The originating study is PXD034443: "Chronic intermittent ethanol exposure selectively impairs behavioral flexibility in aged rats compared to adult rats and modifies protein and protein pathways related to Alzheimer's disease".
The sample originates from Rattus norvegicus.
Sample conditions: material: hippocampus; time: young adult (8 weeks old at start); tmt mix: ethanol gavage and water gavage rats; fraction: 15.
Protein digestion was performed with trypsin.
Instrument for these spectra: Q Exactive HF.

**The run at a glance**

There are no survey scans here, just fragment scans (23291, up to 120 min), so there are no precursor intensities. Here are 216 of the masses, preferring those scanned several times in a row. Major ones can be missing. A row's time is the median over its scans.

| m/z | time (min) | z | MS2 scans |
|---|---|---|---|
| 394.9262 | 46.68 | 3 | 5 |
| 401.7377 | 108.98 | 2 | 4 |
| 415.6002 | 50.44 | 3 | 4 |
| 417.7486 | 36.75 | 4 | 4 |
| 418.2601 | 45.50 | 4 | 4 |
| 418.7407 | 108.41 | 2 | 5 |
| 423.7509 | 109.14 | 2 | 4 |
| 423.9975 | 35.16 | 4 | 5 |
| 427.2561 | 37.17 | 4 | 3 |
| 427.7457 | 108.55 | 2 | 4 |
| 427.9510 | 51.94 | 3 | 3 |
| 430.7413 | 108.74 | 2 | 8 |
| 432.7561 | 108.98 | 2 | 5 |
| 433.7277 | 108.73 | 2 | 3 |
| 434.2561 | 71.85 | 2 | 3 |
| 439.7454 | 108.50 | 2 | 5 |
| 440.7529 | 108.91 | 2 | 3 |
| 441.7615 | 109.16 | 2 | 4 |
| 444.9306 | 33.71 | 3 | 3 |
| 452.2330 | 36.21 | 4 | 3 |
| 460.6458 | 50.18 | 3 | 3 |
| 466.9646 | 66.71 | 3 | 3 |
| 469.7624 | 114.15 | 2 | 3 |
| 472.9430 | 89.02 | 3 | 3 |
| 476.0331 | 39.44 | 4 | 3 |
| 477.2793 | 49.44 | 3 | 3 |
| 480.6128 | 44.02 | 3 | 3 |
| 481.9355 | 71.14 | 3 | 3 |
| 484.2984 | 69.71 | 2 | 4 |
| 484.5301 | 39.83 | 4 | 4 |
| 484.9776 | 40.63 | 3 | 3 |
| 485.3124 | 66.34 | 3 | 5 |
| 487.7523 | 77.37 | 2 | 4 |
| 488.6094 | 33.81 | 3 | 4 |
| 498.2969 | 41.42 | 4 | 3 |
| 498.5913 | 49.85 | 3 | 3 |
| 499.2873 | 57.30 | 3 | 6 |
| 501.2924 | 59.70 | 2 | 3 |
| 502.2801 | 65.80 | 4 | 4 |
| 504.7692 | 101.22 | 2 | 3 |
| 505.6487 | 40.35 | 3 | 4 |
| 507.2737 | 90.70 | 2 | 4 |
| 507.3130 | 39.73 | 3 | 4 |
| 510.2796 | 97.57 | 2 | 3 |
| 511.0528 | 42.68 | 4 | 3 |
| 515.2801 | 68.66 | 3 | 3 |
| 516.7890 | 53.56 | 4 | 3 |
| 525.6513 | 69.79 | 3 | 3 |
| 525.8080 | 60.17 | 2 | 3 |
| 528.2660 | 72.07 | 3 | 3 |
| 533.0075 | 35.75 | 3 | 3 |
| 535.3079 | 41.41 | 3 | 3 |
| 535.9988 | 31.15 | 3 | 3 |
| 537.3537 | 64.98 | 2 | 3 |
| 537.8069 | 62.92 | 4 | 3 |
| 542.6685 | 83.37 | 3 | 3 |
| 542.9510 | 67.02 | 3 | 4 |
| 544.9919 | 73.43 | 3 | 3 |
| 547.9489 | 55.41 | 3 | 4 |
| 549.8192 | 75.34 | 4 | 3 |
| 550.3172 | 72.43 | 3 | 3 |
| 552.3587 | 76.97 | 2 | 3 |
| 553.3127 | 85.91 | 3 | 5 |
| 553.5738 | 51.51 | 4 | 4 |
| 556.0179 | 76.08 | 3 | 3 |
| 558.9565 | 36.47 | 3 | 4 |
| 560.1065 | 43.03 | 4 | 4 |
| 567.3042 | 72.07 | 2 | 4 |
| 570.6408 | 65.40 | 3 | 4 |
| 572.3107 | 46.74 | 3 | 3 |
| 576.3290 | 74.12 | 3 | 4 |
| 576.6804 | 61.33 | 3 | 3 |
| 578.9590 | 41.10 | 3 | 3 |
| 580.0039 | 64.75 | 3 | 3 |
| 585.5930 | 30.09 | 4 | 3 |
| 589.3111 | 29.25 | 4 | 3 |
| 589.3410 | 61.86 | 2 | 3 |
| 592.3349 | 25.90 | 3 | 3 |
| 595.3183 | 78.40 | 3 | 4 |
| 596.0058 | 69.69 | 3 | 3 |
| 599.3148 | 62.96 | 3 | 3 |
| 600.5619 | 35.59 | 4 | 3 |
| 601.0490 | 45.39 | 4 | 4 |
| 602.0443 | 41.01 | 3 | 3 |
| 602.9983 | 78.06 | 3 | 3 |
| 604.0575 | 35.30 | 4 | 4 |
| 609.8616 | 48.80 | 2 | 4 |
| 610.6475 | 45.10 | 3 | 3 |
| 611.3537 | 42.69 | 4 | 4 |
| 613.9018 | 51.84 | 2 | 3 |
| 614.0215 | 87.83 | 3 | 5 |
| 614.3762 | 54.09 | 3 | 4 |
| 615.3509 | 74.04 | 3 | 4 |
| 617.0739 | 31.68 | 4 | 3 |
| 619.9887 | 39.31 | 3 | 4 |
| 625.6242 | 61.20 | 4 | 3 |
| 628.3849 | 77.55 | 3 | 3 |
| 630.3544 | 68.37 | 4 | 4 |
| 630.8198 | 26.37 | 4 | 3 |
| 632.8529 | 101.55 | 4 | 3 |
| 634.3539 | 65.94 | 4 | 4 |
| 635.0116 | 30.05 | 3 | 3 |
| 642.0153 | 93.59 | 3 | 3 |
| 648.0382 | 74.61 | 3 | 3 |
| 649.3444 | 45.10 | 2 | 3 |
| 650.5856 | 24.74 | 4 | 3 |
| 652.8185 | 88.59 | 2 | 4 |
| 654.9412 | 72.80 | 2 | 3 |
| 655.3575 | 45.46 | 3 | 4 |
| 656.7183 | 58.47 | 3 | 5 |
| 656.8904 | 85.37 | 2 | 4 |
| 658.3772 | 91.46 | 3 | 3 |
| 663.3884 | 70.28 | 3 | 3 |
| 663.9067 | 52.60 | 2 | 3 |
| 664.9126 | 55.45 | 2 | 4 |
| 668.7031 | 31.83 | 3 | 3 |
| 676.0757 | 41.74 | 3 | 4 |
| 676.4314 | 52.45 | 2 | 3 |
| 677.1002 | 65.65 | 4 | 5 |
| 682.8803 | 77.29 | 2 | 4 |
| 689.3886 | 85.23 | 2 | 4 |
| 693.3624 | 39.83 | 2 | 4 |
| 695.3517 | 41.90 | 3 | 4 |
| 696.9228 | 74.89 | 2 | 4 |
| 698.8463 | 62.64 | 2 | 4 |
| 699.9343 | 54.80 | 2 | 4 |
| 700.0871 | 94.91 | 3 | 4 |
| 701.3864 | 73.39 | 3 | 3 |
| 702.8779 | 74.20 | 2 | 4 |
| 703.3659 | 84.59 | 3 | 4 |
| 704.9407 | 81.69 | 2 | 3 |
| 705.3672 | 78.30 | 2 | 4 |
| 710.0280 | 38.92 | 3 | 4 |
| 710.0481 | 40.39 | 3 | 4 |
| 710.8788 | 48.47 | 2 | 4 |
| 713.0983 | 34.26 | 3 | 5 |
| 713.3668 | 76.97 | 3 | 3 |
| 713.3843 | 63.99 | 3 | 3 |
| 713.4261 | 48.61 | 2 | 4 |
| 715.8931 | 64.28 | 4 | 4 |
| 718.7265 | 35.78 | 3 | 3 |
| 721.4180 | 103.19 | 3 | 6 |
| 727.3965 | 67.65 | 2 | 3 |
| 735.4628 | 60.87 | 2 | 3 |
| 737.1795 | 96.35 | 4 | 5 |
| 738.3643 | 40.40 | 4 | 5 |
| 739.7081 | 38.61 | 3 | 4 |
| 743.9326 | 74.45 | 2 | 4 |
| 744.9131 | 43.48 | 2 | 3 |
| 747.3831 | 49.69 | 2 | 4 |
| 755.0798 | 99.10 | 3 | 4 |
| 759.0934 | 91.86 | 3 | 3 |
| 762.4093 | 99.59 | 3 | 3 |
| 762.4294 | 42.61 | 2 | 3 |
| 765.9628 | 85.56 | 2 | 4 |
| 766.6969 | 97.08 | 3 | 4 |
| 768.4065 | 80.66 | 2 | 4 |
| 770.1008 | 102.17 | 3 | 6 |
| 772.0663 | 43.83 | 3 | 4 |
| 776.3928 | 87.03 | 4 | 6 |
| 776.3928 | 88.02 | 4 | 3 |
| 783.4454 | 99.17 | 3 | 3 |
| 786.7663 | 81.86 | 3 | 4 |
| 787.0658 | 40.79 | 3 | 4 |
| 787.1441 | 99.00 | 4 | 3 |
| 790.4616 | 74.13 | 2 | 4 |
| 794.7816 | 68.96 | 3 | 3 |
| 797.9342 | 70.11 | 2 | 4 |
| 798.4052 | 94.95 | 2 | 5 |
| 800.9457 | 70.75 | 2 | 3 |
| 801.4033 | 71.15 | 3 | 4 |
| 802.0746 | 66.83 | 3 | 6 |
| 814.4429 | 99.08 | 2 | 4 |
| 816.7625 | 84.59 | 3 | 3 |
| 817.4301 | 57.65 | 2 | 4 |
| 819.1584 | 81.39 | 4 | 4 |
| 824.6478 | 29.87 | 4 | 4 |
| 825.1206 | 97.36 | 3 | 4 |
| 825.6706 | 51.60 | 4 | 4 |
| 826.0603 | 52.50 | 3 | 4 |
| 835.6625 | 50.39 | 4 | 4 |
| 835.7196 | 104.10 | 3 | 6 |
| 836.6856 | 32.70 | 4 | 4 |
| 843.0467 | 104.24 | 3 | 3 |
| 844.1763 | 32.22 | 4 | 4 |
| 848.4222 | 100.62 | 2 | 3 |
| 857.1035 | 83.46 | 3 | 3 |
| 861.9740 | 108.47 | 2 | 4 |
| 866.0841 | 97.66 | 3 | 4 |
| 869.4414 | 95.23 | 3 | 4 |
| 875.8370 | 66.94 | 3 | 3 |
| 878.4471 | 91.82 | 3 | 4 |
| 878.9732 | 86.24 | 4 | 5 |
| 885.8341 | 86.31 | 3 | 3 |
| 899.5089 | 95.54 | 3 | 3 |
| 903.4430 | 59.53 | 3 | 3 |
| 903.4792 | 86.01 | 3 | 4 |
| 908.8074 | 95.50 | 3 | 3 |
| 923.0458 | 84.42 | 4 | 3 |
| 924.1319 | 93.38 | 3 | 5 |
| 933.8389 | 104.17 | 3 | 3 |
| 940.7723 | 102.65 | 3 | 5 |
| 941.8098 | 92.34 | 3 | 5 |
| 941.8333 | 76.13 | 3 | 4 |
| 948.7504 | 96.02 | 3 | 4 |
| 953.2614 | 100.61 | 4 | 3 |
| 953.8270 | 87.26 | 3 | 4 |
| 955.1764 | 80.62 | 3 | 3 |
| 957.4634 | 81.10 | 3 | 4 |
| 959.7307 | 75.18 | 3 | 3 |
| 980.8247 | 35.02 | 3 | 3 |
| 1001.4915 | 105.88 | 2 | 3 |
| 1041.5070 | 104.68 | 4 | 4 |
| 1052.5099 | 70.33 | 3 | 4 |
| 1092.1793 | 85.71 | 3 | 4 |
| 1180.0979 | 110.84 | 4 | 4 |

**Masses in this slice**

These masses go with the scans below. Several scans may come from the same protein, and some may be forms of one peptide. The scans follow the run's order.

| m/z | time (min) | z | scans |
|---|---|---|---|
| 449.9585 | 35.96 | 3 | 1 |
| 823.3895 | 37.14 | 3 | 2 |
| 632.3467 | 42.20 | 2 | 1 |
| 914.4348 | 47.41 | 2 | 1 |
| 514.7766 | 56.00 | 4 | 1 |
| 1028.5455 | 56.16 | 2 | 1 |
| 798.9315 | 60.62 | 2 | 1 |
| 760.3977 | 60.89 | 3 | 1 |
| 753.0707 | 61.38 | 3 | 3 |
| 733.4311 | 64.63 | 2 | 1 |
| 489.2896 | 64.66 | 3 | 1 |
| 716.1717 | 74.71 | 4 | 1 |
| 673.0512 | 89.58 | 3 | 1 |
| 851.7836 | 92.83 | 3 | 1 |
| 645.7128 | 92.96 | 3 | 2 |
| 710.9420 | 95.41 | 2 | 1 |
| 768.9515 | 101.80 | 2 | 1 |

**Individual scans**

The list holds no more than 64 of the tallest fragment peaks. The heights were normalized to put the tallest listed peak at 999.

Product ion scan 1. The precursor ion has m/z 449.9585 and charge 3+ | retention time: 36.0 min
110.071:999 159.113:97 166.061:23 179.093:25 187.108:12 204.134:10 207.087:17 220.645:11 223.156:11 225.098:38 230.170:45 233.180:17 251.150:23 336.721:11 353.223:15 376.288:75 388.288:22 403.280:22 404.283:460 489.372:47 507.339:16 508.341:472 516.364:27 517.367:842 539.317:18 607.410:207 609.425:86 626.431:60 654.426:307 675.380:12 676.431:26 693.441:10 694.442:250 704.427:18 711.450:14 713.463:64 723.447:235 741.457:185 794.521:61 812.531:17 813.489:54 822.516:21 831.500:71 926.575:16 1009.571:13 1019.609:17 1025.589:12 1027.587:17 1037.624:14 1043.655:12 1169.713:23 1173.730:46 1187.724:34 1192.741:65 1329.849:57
Interpretation: (tmtpro)-VIHSVGK(tmtpro) [near certain, 99%]
Protein: Ataxin-10 (Atxn10, Q9ER24)
Interpreted peaks: 508.341 y2+; 607.410 y3+; 694.442 y4+; 831.500 y5+; 404.283 b1+; 517.367 b2+; 654.426 b3+; 741.457 b4+; 676.431 y4-H2O+; 813.489 y5-H2O+; 926.575 y6-H2O+; 723.447 b4-H2O+; 822.516 b5-H2O+; 376.288 a1+; 489.372 a2+; 626.431 a3+; 713.463 a4+; 159.113 int(SV-CO); 187.108 int(SV); 207.087 int(HS-H2O); 223.156 int(IH-CO); 225.098 int(HS); 251.150 int(IH); 110.071 imm. H

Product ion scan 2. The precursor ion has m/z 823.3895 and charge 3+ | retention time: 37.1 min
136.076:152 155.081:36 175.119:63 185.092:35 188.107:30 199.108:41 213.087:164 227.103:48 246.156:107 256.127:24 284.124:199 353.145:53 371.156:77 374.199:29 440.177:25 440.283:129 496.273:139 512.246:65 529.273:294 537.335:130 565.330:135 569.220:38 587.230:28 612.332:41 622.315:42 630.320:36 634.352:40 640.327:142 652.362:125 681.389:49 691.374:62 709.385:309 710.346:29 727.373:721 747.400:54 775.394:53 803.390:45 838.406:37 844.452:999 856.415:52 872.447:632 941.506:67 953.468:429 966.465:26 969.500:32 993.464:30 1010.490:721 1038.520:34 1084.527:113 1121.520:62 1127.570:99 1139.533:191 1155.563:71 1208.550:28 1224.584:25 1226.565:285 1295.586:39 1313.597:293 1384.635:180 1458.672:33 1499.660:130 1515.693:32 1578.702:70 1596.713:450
Interpretation: (tmtpro)-PYSGYPDASSEGPEPTPGEAR [near certain, 99%]
Protein: Caveolae-associated protein 1 (Cavin1, P85125)
Interpreted peaks: 175.119 y1+; 246.156 y2+; 529.273 y5+; 630.320 y6+; 727.373 y7+; 856.415 y8+; 953.468 y9+; 1010.490 y10+; 1139.533 y11+; 1226.565 y12+; 1313.597 y13+; 1384.635 y14+; 1499.660 y15+; 1596.713 y16+; 565.330 b2+; 652.362 b3+; 709.385 b4+; 872.447 b5+; 969.500 b6+; 1084.527 b7+; 1155.563 b8+; 1458.672 b11+; 1515.693 b12+; 512.246 y5-NH3+; 710.346 y7-NH3+; 838.406 y8-H2O+; 993.464 y10-NH3+; 1121.520 y11-H2O+; 1208.550 y12-H2O+; 1295.586 y13-H2O+; 1578.702 y16-H2O+; 634.352 b3-H2O+; 691.374 b4-H2O+; 1224.584 b9-H2O+; 537.335 a2+; 681.389 a4+; 844.452 a5+; 941.506 a6+; 1127.570 a8+; 155.081 int(GP); 185.092 int(PD-CO); 199.108 int(PT); 213.087 int(PD); 227.103 int(PE); 256.127 int(TPG); 284.124 int(PDA); 371.156 int(PDAS); 587.230 int(PDASSE); 136.076 imm. Y

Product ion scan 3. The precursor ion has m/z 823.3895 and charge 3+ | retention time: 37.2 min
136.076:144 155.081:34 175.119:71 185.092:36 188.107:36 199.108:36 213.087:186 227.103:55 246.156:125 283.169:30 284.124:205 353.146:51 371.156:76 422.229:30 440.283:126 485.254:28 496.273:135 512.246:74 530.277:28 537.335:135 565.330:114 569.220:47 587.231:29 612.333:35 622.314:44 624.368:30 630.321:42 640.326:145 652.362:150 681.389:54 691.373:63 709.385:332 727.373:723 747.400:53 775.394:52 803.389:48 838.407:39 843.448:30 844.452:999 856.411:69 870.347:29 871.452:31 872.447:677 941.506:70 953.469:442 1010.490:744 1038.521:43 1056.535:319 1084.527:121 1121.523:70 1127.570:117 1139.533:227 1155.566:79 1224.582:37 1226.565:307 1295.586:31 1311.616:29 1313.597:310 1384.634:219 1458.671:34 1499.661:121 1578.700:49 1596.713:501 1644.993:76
Same precursor as scan 2 and at about the same time. Recurring here: scan 2's y9+, y10+, y11+, y12+, y13+, y14+, y15+ and y16+.
Interpretation: (tmtpro)-PYSGYPDASSEGPEPTPGEAR [near certain, 99%]
Protein: Caveolae-associated protein 1 (Cavin1, P85125)
Interpreted peaks: 175.119 y1+; 246.156 y2+; 630.321 y6+; 727.373 y7+; 856.411 y8+; 953.469 y9+; 1010.490 y10+; 1139.533 y11+; 1226.565 y12+; 1313.597 y13+; 1384.634 y14+; 1499.661 y15+; 1596.713 y16+; 565.330 b2+; 652.362 b3+; 709.385 b4+; 872.447 b5+; 1084.527 b7+; 1155.566 b8+; 1458.671 b11+; 512.246 y5-NH3+; 838.407 y8-H2O+; 1121.523 y11-H2O+; 1295.586 y13-H2O+; 1578.700 y16-H2O+; 691.373 b4-H2O+; 1224.582 b9-H2O+; 1311.616 b10-H2O+; 537.335 a2+; 624.368 a3+; 681.389 a4+; 844.452 a5+; 1056.535 a7+; 1127.570 a8+; 155.081 int(GP); 185.092 int(PD-CO); 199.108 int(PT); 213.087 int(PD); 227.103 int(PE); 284.124 int(PDA); 371.156 int(PDAS); 587.231 int(PDASSE); 136.076 imm. Y

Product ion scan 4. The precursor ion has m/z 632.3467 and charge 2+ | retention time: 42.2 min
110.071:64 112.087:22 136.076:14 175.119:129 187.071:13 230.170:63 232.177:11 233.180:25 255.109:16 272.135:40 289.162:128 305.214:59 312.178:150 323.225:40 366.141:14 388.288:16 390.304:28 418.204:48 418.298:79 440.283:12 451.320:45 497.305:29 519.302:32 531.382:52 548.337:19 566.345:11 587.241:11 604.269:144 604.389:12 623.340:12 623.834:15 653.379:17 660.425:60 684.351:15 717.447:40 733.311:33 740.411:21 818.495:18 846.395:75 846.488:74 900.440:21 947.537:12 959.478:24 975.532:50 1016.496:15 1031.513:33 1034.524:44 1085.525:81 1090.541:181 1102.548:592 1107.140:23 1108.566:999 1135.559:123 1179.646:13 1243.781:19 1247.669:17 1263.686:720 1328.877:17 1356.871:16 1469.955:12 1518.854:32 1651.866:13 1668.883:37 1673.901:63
Interpretation: (tmtpro)-LLEGEENR [near certain, 99%]
Protein: Glial fibrillary acidic protein (Gfap, P47819)
Interpreted peaks: 175.119 y1+; 289.162 y2+; 418.204 y3+; 604.269 y5+; 733.311 y6+; 846.395 y7+; 418.298 b1+; 531.382 b2+; 660.425 b3+; 717.447 b4+; 846.488 b5+; 975.532 b6+; 272.135 y2-NH3+; 587.241 y5-NH3+; 390.304 a1+; 818.495 a5+; 947.537 a6+; 623.340 prec-H2O++; 623.834 prec-NH3++; 1263.686 prec+; 112.087 imm. R-NH3; 305.214 intact tag

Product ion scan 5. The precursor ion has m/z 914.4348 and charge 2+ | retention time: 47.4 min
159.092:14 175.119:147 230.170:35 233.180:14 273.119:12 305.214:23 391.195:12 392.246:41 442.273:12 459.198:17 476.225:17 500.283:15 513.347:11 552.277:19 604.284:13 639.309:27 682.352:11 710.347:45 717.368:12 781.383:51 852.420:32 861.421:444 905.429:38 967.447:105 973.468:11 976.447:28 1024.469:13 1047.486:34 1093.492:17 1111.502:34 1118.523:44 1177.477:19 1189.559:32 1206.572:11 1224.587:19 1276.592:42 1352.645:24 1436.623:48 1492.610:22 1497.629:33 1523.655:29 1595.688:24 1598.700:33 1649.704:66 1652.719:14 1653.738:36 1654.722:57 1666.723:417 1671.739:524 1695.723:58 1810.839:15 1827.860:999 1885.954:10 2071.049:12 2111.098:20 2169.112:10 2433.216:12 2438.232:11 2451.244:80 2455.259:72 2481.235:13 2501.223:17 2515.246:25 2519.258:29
Interpretation: (tmtpro)-SC(cam)SAAADGSLQWDR [near certain, 99%]
Protein: RUS family member 1 (Rusf1, Q499P8)
Interpreted peaks: 175.119 y1+; 476.225 y3+; 604.284 y4+; 717.368 y5+; 861.421 y7+; 976.447 y8+; 1047.486 y9+; 1118.523 y10+; 1189.559 y11+; 1276.592 y12+; 1436.623 y13+; 392.246 b1+; 552.277 b2+; 639.309 b3+; 710.347 b4+; 781.383 b5+; 852.420 b6+; 967.447 b7+; 1024.469 b8+; 1111.502 b9+; 1224.587 b10+; 1352.645 b11+; 1653.738 b13+; 273.119 y2-NH3+; 459.198 y3-NH3+; 1093.492 b9-H2O+; 1206.572 b10-H2O+; 682.352 a4+; 905.429 prec-H2O++; 1827.860 prec+; 159.092 imm. W; 305.214 intact tag

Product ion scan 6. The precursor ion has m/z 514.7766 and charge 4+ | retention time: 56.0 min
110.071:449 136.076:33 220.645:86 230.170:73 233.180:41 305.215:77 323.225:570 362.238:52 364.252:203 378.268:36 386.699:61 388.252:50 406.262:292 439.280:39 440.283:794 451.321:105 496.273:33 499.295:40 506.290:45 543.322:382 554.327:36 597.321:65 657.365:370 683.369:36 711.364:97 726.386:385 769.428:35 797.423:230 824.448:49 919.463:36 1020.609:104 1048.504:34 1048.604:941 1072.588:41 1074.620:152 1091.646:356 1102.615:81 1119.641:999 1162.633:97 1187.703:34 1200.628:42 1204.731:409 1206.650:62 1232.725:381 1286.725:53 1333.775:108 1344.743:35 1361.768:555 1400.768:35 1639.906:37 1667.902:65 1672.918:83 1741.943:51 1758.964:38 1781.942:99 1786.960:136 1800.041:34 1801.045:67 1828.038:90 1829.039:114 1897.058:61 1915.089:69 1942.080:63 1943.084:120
Interpretation: (tmtpro)-HSQDFETDDLLK(tmtpro) [very likely, 90%]
Protein: Ras-specific guanine nucleotide-releasing factor 1 (Rasgrf1, P28818)
Interpreted peaks: 451.321 y1+; 657.365 b3+; 386.699 b4++; 919.463 b5+; 1048.504 b6+; 388.252 y4-NH3++; 110.071 imm. H; 305.215 intact tag

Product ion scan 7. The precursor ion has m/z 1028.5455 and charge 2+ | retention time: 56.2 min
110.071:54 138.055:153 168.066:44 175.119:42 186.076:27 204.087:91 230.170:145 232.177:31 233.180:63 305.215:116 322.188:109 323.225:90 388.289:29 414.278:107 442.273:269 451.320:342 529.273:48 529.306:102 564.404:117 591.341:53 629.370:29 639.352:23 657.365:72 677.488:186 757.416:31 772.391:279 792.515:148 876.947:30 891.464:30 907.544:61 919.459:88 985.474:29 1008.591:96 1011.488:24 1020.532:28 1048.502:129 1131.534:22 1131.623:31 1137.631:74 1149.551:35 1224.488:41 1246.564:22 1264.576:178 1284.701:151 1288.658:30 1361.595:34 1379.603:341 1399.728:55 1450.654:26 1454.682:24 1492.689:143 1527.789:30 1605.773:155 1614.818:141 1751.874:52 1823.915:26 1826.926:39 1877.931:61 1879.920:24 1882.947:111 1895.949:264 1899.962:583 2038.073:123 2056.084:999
The same neutral mass as scan 6, in a different charge state and at about the same time. Recurring here: scan 6's b3+, b5+, b6+ and y1+.
Interpretation: (tmtpro)-HSQDFETDDLLK(tmtpro) [near certain, 99%]
Protein: Ras-specific guanine nucleotide-releasing factor 1 (Rasgrf1, P28818)
Interpreted peaks: 451.320 y1+; 564.404 y2+; 677.488 y3+; 792.515 y4+; 907.544 y5+; 1008.591 y6+; 1137.631 y7+; 1284.701 y8+; 1399.728 y9+; 1527.789 y10+; 1614.818 y11+; 442.273 b1+; 529.306 b2+; 657.365 b3+; 772.391 b4+; 919.459 b5+; 1048.502 b6+; 1149.551 b7+; 1264.576 b8+; 1379.603 b9+; 1492.689 b10+; 1605.773 b11+; 639.352 b3-H2O+; 1131.534 b7-H2O+; 1246.564 b8-H2O+; 1361.595 b9-H2O+; 414.278 a1+; 629.370 a3+; 891.464 a5+; 2056.084 prec+; 110.071 imm. H; 305.215 intact tag

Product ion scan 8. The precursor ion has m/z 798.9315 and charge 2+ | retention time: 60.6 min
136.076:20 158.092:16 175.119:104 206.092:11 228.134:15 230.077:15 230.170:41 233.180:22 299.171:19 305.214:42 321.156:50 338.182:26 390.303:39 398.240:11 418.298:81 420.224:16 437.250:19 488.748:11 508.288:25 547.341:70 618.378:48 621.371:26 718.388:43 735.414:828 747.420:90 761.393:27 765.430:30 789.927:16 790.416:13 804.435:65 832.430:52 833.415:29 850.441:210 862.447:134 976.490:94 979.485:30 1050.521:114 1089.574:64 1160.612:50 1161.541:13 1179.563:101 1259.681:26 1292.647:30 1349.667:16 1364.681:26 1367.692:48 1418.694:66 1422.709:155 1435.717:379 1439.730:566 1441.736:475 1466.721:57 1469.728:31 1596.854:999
Interpretation: (tmtpro)-LEAEN(deam)NLAVYR [near certain, 99%]
Protein: Glial fibrillary acidic protein (Gfap, P47819)
Interpreted peaks: 175.119 y1+; 338.182 y2+; 437.250 y3+; 508.288 y4+; 621.371 y5+; 735.414 y6+; 850.441 y7+; 979.485 y8+; 1050.521 y9+; 1179.563 y10+; 418.298 b1+; 547.341 b2+; 618.378 b3+; 747.420 b4+; 862.447 b5+; 976.490 b6+; 1089.574 b7+; 1160.612 b8+; 1259.681 b9+; 158.092 y1-NH3+; 321.156 y2-NH3+; 420.224 y3-NH3+; 718.388 y6-NH3+; 833.415 y7-NH3+; 390.303 a1+; 789.927 prec-H2O++; 790.416 prec-NH3++; 1596.854 prec+; 228.134 int(NL); 230.077 int(N(deam)N); 299.171 int(NLA); 398.240 int(NLAV); 136.076 imm. Y; 305.214 intact tag

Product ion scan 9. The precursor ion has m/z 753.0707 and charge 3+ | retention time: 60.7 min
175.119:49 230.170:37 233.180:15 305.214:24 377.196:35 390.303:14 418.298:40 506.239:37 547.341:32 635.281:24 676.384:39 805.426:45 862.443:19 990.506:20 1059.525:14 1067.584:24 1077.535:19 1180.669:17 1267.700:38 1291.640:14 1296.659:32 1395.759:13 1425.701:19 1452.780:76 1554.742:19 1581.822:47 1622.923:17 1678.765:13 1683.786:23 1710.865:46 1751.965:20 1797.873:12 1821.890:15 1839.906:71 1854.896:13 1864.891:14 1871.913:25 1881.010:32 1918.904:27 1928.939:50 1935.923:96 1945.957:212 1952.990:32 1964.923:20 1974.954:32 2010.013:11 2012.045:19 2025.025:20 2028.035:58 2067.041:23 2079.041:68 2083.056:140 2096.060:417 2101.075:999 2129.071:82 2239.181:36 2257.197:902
Interpretation: (tmtpro)-LEEEGQSLK(tmtpro)EEMAR [near certain, 99%]
Protein: Glial fibrillary acidic protein (Gfap, P47819)
Interpreted peaks: 175.119 y1+; 377.196 y3+; 506.239 y4+; 635.281 y5+; 1067.584 y6+; 1180.669 y7+; 1267.700 y8+; 1395.759 y9+; 1452.780 y10+; 1581.822 y11+; 1710.865 y12+; 1839.906 y13+; 418.298 b1+; 547.341 b2+; 676.384 b3+; 805.426 b4+; 862.443 b5+; 990.506 b6+; 1077.535 b7+; 1622.923 b9+; 1751.965 b10+; 1881.010 b11+; 2012.045 b12+; 1821.890 y13-H2O+; 1059.525 b7-H2O+; 390.303 a1+; 2257.197 prec+; 305.214 intact tag

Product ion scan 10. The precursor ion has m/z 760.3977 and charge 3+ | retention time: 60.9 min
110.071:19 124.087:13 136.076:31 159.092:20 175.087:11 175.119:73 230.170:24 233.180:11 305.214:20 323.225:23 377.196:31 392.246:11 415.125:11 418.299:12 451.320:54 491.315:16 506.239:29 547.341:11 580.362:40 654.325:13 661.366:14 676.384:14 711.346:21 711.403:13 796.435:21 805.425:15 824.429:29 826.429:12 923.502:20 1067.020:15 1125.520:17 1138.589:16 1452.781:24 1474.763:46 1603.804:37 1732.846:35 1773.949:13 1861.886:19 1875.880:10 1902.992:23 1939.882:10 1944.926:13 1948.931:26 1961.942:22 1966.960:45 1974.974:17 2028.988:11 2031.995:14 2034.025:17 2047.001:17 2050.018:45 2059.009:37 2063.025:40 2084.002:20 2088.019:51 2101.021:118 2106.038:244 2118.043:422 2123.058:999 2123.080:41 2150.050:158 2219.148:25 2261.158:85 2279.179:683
Interpretation: (tmtpro)-LEEEGQSLK(tmtpro)EEMAR, carrying a sodium ion in place of a proton (+21.982 Da) at an undetermined site [toss-up, 40%]
Protein: Glial fibrillary acidic protein (Gfap, P47819), if the peptide is right
Interpreted peaks: 175.119 y1+; 377.196 y3+; 506.239 y4+; 1452.781 y10+; 1603.804 y11+; 1732.846 y12+; 1861.886 y13+; 418.299 b1+; 547.341 b2+; 676.384 b3+; 1773.949 b10+; 1902.992 b11+; 2034.025 b12+; 2279.179 prec+; 305.214 intact tag

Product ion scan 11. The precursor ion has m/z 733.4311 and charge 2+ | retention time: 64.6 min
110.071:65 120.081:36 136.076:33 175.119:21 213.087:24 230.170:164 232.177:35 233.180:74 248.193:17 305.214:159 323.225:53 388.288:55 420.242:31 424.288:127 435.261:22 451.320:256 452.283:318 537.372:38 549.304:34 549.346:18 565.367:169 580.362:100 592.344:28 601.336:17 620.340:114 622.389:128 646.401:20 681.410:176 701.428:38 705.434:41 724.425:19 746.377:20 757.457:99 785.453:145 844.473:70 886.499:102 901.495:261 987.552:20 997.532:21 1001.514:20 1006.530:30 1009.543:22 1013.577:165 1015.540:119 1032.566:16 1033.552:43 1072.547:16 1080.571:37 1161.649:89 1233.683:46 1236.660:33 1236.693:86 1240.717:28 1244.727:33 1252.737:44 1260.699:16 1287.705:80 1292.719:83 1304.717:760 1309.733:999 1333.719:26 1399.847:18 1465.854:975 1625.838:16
Interpretation: (tmtpro)-FLGYTEK(tmtpro) [near certain, 99%]
Protein: Epoxide hydrolase 1 (Ephx1, P07687)
Interpreted peaks: 451.320 y1+; 580.362 y2+; 681.410 y3+; 844.473 y4+; 901.495 y5+; 452.283 b1+; 565.367 b2+; 622.389 b3+; 785.453 b4+; 886.499 b5+; 1015.540 b6+; 997.532 b6-H2O+; 424.288 a1+; 537.372 a2+; 757.457 a4+; 987.552 a6+; 724.425 prec-H2O++; 1465.854 prec+; 120.081 imm. F; 136.076 imm. Y; 305.214 intact tag

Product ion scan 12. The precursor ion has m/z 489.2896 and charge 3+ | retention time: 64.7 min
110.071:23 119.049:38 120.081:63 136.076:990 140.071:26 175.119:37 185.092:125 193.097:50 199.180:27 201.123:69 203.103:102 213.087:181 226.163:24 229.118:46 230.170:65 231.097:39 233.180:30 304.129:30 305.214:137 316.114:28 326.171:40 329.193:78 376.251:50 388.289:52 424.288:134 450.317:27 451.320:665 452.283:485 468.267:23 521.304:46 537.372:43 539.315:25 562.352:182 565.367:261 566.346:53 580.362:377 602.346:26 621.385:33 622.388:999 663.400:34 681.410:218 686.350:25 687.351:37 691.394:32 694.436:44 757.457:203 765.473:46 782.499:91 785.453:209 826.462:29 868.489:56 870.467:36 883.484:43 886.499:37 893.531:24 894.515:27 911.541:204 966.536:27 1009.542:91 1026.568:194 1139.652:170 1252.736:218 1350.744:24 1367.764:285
The same neutral mass as scan 11, in a different charge state and at about the same time. Recurring here: that scan's b1+, b2+, b3+, b4+, b5+, y1+, y2+ and y3+.
Interpretation: (tmtpro)-FLGYTEK(tmtpro) [near certain, 99%]
Protein: Epoxide hydrolase 1 (Ephx1, P07687)
Interpreted peaks: 451.320 y1+; 226.163 y1++; 580.362 y2+; 681.410 y3+; 452.283 b1+; 565.367 b2+; 622.388 b3+; 785.453 b4+; 886.499 b5+; 562.352 y2-H2O+; 663.400 y3-H2O+; 826.462 y4-H2O+; 883.484 y5-H2O+; 868.489 b5-H2O+; 424.288 a1+; 537.372 a2+; 757.457 a4+; 203.103 int(TE-CO); 213.087 int(TE-H2O); 231.097 int(TE); 120.081 imm. F; 136.076 imm. Y; 305.214 intact tag

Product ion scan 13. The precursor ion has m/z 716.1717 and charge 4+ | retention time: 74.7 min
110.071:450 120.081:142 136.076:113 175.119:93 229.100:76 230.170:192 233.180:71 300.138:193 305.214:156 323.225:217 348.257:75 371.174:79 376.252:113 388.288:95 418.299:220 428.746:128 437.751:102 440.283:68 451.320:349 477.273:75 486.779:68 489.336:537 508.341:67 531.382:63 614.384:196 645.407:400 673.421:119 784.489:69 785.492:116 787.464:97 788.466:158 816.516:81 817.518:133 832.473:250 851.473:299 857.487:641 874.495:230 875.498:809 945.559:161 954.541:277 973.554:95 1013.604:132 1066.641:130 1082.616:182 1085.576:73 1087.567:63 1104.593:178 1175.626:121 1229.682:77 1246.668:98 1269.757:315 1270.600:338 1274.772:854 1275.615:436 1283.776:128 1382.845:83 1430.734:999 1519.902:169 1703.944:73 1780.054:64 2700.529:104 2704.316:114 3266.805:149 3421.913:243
Interpretation: (tmtpro)-IEGLDIHFIHVK(tmtpro)PPQLPSGR [near certain, 99%]
Protein: Epoxide hydrolase 1 (Ephx1, P07687)
Interpreted peaks: 175.119 y1+; 851.473 y8+; 1283.776 y9+; 1382.845 y10+; 1519.902 y11+; 1780.054 y13+; 418.299 b1+; 832.473 b5+; 945.559 b6+; 1082.616 b7+; 1229.682 b8+; 110.071 imm. H; 120.081 imm. F; 305.214 intact tag

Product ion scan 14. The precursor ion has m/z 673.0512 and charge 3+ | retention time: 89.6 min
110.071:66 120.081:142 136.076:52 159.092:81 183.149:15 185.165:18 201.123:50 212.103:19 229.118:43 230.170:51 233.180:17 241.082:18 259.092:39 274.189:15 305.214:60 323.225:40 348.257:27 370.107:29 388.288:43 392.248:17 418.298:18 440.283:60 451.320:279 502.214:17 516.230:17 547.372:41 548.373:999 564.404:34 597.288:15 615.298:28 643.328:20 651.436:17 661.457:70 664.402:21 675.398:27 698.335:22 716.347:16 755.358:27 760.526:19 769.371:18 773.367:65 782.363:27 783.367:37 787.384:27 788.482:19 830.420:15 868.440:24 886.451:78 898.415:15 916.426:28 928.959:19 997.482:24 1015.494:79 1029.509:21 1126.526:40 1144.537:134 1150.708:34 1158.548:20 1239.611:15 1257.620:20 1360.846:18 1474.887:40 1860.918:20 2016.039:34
Interpretation: VEGTDITGIEEIVIPK(tmtpro) [near certain, 99%]
Protein: Small ribosomal subunit protein mS39 (Ptcd3, A0A8I6ANU2)
Interpreted peaks: 451.320 y1+; 548.373 y2+; 661.457 y3+; 760.526 y4+; 229.118 b2+; 502.214 b5+; 615.298 b6+; 716.347 b7+; 773.367 b8+; 886.451 b9+; 1015.494 b10+; 1144.537 b11+; 1257.620 b12+; 597.288 b6-H2O+; 698.335 b7-H2O+; 755.358 b8-H2O+; 868.440 b9-H2O+; 997.482 b10-H2O+; 1126.526 b11-H2O+; 1239.611 b12-H2O+; 201.123 a2+; 241.082 int(EE-H2O); 259.092 int(EE); 305.214 intact tag

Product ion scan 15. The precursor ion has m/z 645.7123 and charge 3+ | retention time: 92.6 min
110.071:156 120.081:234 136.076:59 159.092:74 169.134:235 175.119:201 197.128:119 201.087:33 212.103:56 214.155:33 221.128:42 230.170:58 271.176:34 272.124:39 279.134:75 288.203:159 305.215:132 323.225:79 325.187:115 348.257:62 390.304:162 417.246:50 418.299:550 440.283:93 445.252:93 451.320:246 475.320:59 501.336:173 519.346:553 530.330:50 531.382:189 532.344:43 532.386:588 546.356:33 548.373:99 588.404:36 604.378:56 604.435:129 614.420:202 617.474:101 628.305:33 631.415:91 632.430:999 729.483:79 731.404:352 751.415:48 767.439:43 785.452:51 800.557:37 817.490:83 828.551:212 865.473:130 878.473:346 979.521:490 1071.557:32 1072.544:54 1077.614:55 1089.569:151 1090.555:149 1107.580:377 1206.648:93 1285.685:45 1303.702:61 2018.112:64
Interpretation: (tmtpro)-ITIPVQTFSNLQ(deam)IR [near certain, 99%]
Protein: Glial fibrillary acidic protein (Gfap, P47819)
Interpreted peaks: 175.119 y1+; 288.203 y2+; 417.246 y3+; 530.330 y4+; 731.404 y6+; 878.473 y7+; 979.521 y8+; 1107.580 y9+; 1206.648 y10+; 1303.702 y11+; 418.299 b1+; 519.346 b2+; 632.430 b3+; 729.483 b4+; 828.551 b5+; 271.176 y2-NH3+; 1089.569 y9-H2O+; 1090.555 y9-NH3+; 1285.685 y11-H2O+; 501.336 b2-H2O+; 614.420 b3-H2O+; 390.304 a1+; 604.435 a3+; 800.557 a5+; 169.134 int(PV-CO); 197.128 int(PV); 325.187 int(PVQ); 120.081 imm. F; 305.215 intact tag

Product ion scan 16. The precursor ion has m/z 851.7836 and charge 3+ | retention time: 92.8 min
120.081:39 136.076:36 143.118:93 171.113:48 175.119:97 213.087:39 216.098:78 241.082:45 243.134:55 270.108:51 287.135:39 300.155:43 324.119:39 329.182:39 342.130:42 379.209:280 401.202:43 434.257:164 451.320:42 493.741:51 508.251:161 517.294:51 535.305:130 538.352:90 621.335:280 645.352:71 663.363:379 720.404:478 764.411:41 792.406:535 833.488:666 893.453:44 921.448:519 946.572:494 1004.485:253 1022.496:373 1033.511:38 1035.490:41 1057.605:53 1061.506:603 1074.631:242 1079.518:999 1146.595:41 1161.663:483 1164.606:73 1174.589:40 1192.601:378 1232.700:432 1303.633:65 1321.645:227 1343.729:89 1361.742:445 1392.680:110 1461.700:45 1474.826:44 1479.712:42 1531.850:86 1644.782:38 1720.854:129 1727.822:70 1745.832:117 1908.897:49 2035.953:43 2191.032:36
Interpretation: (tmtpro)-ETQEETGIEASQLIVLEGFR [near certain, 99%]
Protein: Bis(5'-nucleosyl)-tetraphosphatase [asymmetrical] (Nudt2, Q6PEC0)
Interpreted peaks: 175.119 y1+; 379.209 y3+; 508.251 y4+; 621.335 y5+; 720.404 y6+; 833.488 y7+; 946.572 y8+; 1074.631 y9+; 1161.663 y10+; 1232.700 y11+; 1361.742 y12+; 1474.826 y13+; 1531.850 y14+; 434.257 b1+; 535.305 b2+; 663.363 b3+; 792.406 b4+; 921.448 b5+; 1022.496 b6+; 1079.518 b7+; 1192.601 b8+; 1321.645 b9+; 1392.680 b10+; 1479.712 b11+; 1720.854 b13+; 1057.605 y9-NH3+; 1343.729 y12-H2O+; 517.294 b2-H2O+; 645.352 b3-H2O+; 1004.485 b6-H2O+; 1061.506 b7-H2O+; 1174.589 b8-H2O+; 1303.633 b9-H2O+; 1461.700 b11-H2O+; 764.411 a4+; 893.453 a5+; 1164.606 a8+; 143.118 int(GI-CO); 171.113 int(GI); 216.098 int(SQ); 243.134 int(IE); 287.135 int(ASQ); 300.155 int(GIE); 329.182 int(SQL); 401.202 int(ETGI); 120.081 imm. F

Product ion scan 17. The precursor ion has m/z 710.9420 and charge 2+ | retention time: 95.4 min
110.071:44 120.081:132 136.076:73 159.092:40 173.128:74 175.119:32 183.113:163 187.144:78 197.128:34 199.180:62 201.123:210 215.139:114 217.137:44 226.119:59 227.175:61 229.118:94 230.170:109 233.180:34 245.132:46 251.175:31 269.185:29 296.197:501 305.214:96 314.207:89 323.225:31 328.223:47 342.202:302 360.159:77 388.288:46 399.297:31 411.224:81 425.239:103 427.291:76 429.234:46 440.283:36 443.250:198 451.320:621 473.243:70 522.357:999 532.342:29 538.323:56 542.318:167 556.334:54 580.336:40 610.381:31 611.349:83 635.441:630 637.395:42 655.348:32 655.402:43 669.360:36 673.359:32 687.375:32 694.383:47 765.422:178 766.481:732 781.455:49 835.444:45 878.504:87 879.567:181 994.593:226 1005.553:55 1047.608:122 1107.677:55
Interpretation: VTLLDIMIAK(tmtpro) [near certain, 99%]
Protein: Ataxin-10 (Atxn10, Q9ER24)
Interpreted peaks: 451.320 y1+; 522.357 y2+; 635.441 y3+; 766.481 y4+; 879.567 y5+; 440.283 y5++; 994.593 y6+; 1107.677 y7+; 201.123 b2+; 314.207 b3+; 427.291 b4+; 542.318 b5+; 655.402 b6+; 183.113 b2-H2O+; 296.197 b3-H2O+; 637.395 b6-H2O+; 173.128 a2+; 399.297 a4+; 187.144 int(TL-CO); 197.128 int(TL-H2O); 199.180 int(LL-CO); 215.139 int(TL); 217.137 int(IM-CO); 227.175 int(LL); 229.118 int(LD); 245.132 int(IM); 328.223 int(TLL); 342.202 int(LLD); 360.159 int(DIM); 443.250 int(TLLD); 473.243 int(LDIM); 305.214 intact tag

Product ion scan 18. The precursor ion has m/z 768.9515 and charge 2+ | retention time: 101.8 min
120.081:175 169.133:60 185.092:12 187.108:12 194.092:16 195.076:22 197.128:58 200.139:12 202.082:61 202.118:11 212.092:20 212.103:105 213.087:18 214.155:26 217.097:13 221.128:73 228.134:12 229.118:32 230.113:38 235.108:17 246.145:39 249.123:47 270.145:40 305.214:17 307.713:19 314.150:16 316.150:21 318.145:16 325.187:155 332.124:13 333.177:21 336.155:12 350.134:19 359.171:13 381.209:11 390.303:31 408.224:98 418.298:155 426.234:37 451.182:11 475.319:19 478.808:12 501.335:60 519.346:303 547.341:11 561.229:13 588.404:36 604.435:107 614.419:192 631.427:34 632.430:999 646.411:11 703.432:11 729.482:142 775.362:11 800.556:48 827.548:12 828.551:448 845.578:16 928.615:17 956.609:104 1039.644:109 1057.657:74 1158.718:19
Relative to scan 15, the neutral mass is about 398.23 Da lighter. Shared peaks include that scan's b1+, b2+, b3+, b4+ and b5+. Shifted by that mass: that scan's y6+ to 333.177 (y3+ here).
Interpretation: (tmtpro)-ITIPVQTFSNL [near certain, 99%]
Protein: Glial fibrillary acidic protein (Gfap, P47819)
Interpreted peaks: 246.145 y2+; 333.177 y3+; 418.298 b1+; 519.346 b2+; 632.430 b3+; 729.482 b4+; 828.551 b5+; 956.609 b6+; 1057.657 b7+; 228.134 y2-H2O+; 229.118 y2-NH3+; 316.150 y3-NH3+; 501.335 b2-H2O+; 614.419 b3-H2O+; 1039.644 b7-H2O+; 390.303 a1+; 604.435 a3+; 800.556 a5+; 928.615 a6+; 169.133 int(PV-CO); 197.128 int(PV); 202.082 int(SN); 202.118 int(QT-CO); 212.103 int(QT-H2O); 217.097 int(FS-H2O); 221.128 int(TF-CO); 230.113 int(QT); 235.108 int(FS); 249.123 int(TF); 318.145 int(TFS-H2O); 325.187 int(PVQ); 336.155 int(TFS); 426.234 int(PVQT); 120.081 imm. F; 305.214 intact tag

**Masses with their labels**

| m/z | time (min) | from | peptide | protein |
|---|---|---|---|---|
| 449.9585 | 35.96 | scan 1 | (tmtpro)-VIHSVGK(tmtpro) | Atxn10 |
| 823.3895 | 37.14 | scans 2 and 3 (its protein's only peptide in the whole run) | (tmtpro)-PYSGYPDASSEGPEPTPGEAR | Cavin1 (rests on one peptide) |
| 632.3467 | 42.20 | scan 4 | (tmtpro)-LLEGEENR | Gfap |
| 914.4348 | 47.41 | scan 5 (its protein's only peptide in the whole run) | (tmtpro)-SC(cam)SAAADGSLQWDR | Rusf1 (rests on one peptide) |
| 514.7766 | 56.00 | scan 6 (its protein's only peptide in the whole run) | (tmtpro)-HSQDFETDDLLK(tmtpro) | Rasgrf1 (rests on one peptide) |
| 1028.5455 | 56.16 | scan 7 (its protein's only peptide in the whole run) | (tmtpro)-HSQDFETDDLLK(tmtpro) | Rasgrf1 (rests on one peptide) |
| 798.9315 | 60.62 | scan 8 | (tmtpro)-LEAEN(deam)NLAVYR | Gfap |
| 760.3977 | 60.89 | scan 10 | (tmtpro)-LEEEGQSLK(tmtpro)EEMAR + a sodium ion in place of a proton (+21.982 Da) (site open) (only a guess) | Gfap, if the peptide is right |
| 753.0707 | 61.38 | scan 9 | (tmtpro)-LEEEGQSLK(tmtpro)EEMAR | Gfap |
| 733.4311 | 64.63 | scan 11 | (tmtpro)-FLGYTEK(tmtpro) | Ephx1 |
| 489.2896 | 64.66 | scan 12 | (tmtpro)-FLGYTEK(tmtpro) | Ephx1 |
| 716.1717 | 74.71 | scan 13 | (tmtpro)-IEGLDIHFIHVK(tmtpro)PPQLPSGR | Ephx1 |
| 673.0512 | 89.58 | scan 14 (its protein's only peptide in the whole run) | VEGTDITGIEEIVIPK(tmtpro) | Ptcd3 (rests on one peptide) |
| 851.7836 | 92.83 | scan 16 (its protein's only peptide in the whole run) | (tmtpro)-ETQEETGIEASQLIVLEGFR | Nudt2 (rests on one peptide) |
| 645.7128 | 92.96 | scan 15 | (tmtpro)-ITIPVQTFSNLQ(deam)IR | Gfap |
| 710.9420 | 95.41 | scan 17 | VTLLDIMIAK(tmtpro) | Atxn10 |
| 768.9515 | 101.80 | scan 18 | (tmtpro)-ITIPVQTFSNL | Gfap |

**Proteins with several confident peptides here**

- Scans 1 and 17: 2 peptides of Ataxin-10 (Atxn10, Q9ER24). These scans cover residues 244-253 and 339-345 of its 475 residues.
- Scans 4, 8, 9, 15 and 18: 5 peptides of Glial fibrillary acidic protein (Gfap, P47819). These scans cover residues 161-171, 329-342 and 367-388 of its 430 residues. Scan 10 may belong here too.
- Scans 11, 12 and 13: 2 peptides of Epoxide hydrolase 1 (Ephx1, P07687). These scans cover residues 120-139 and 271-277 of its 455 residues.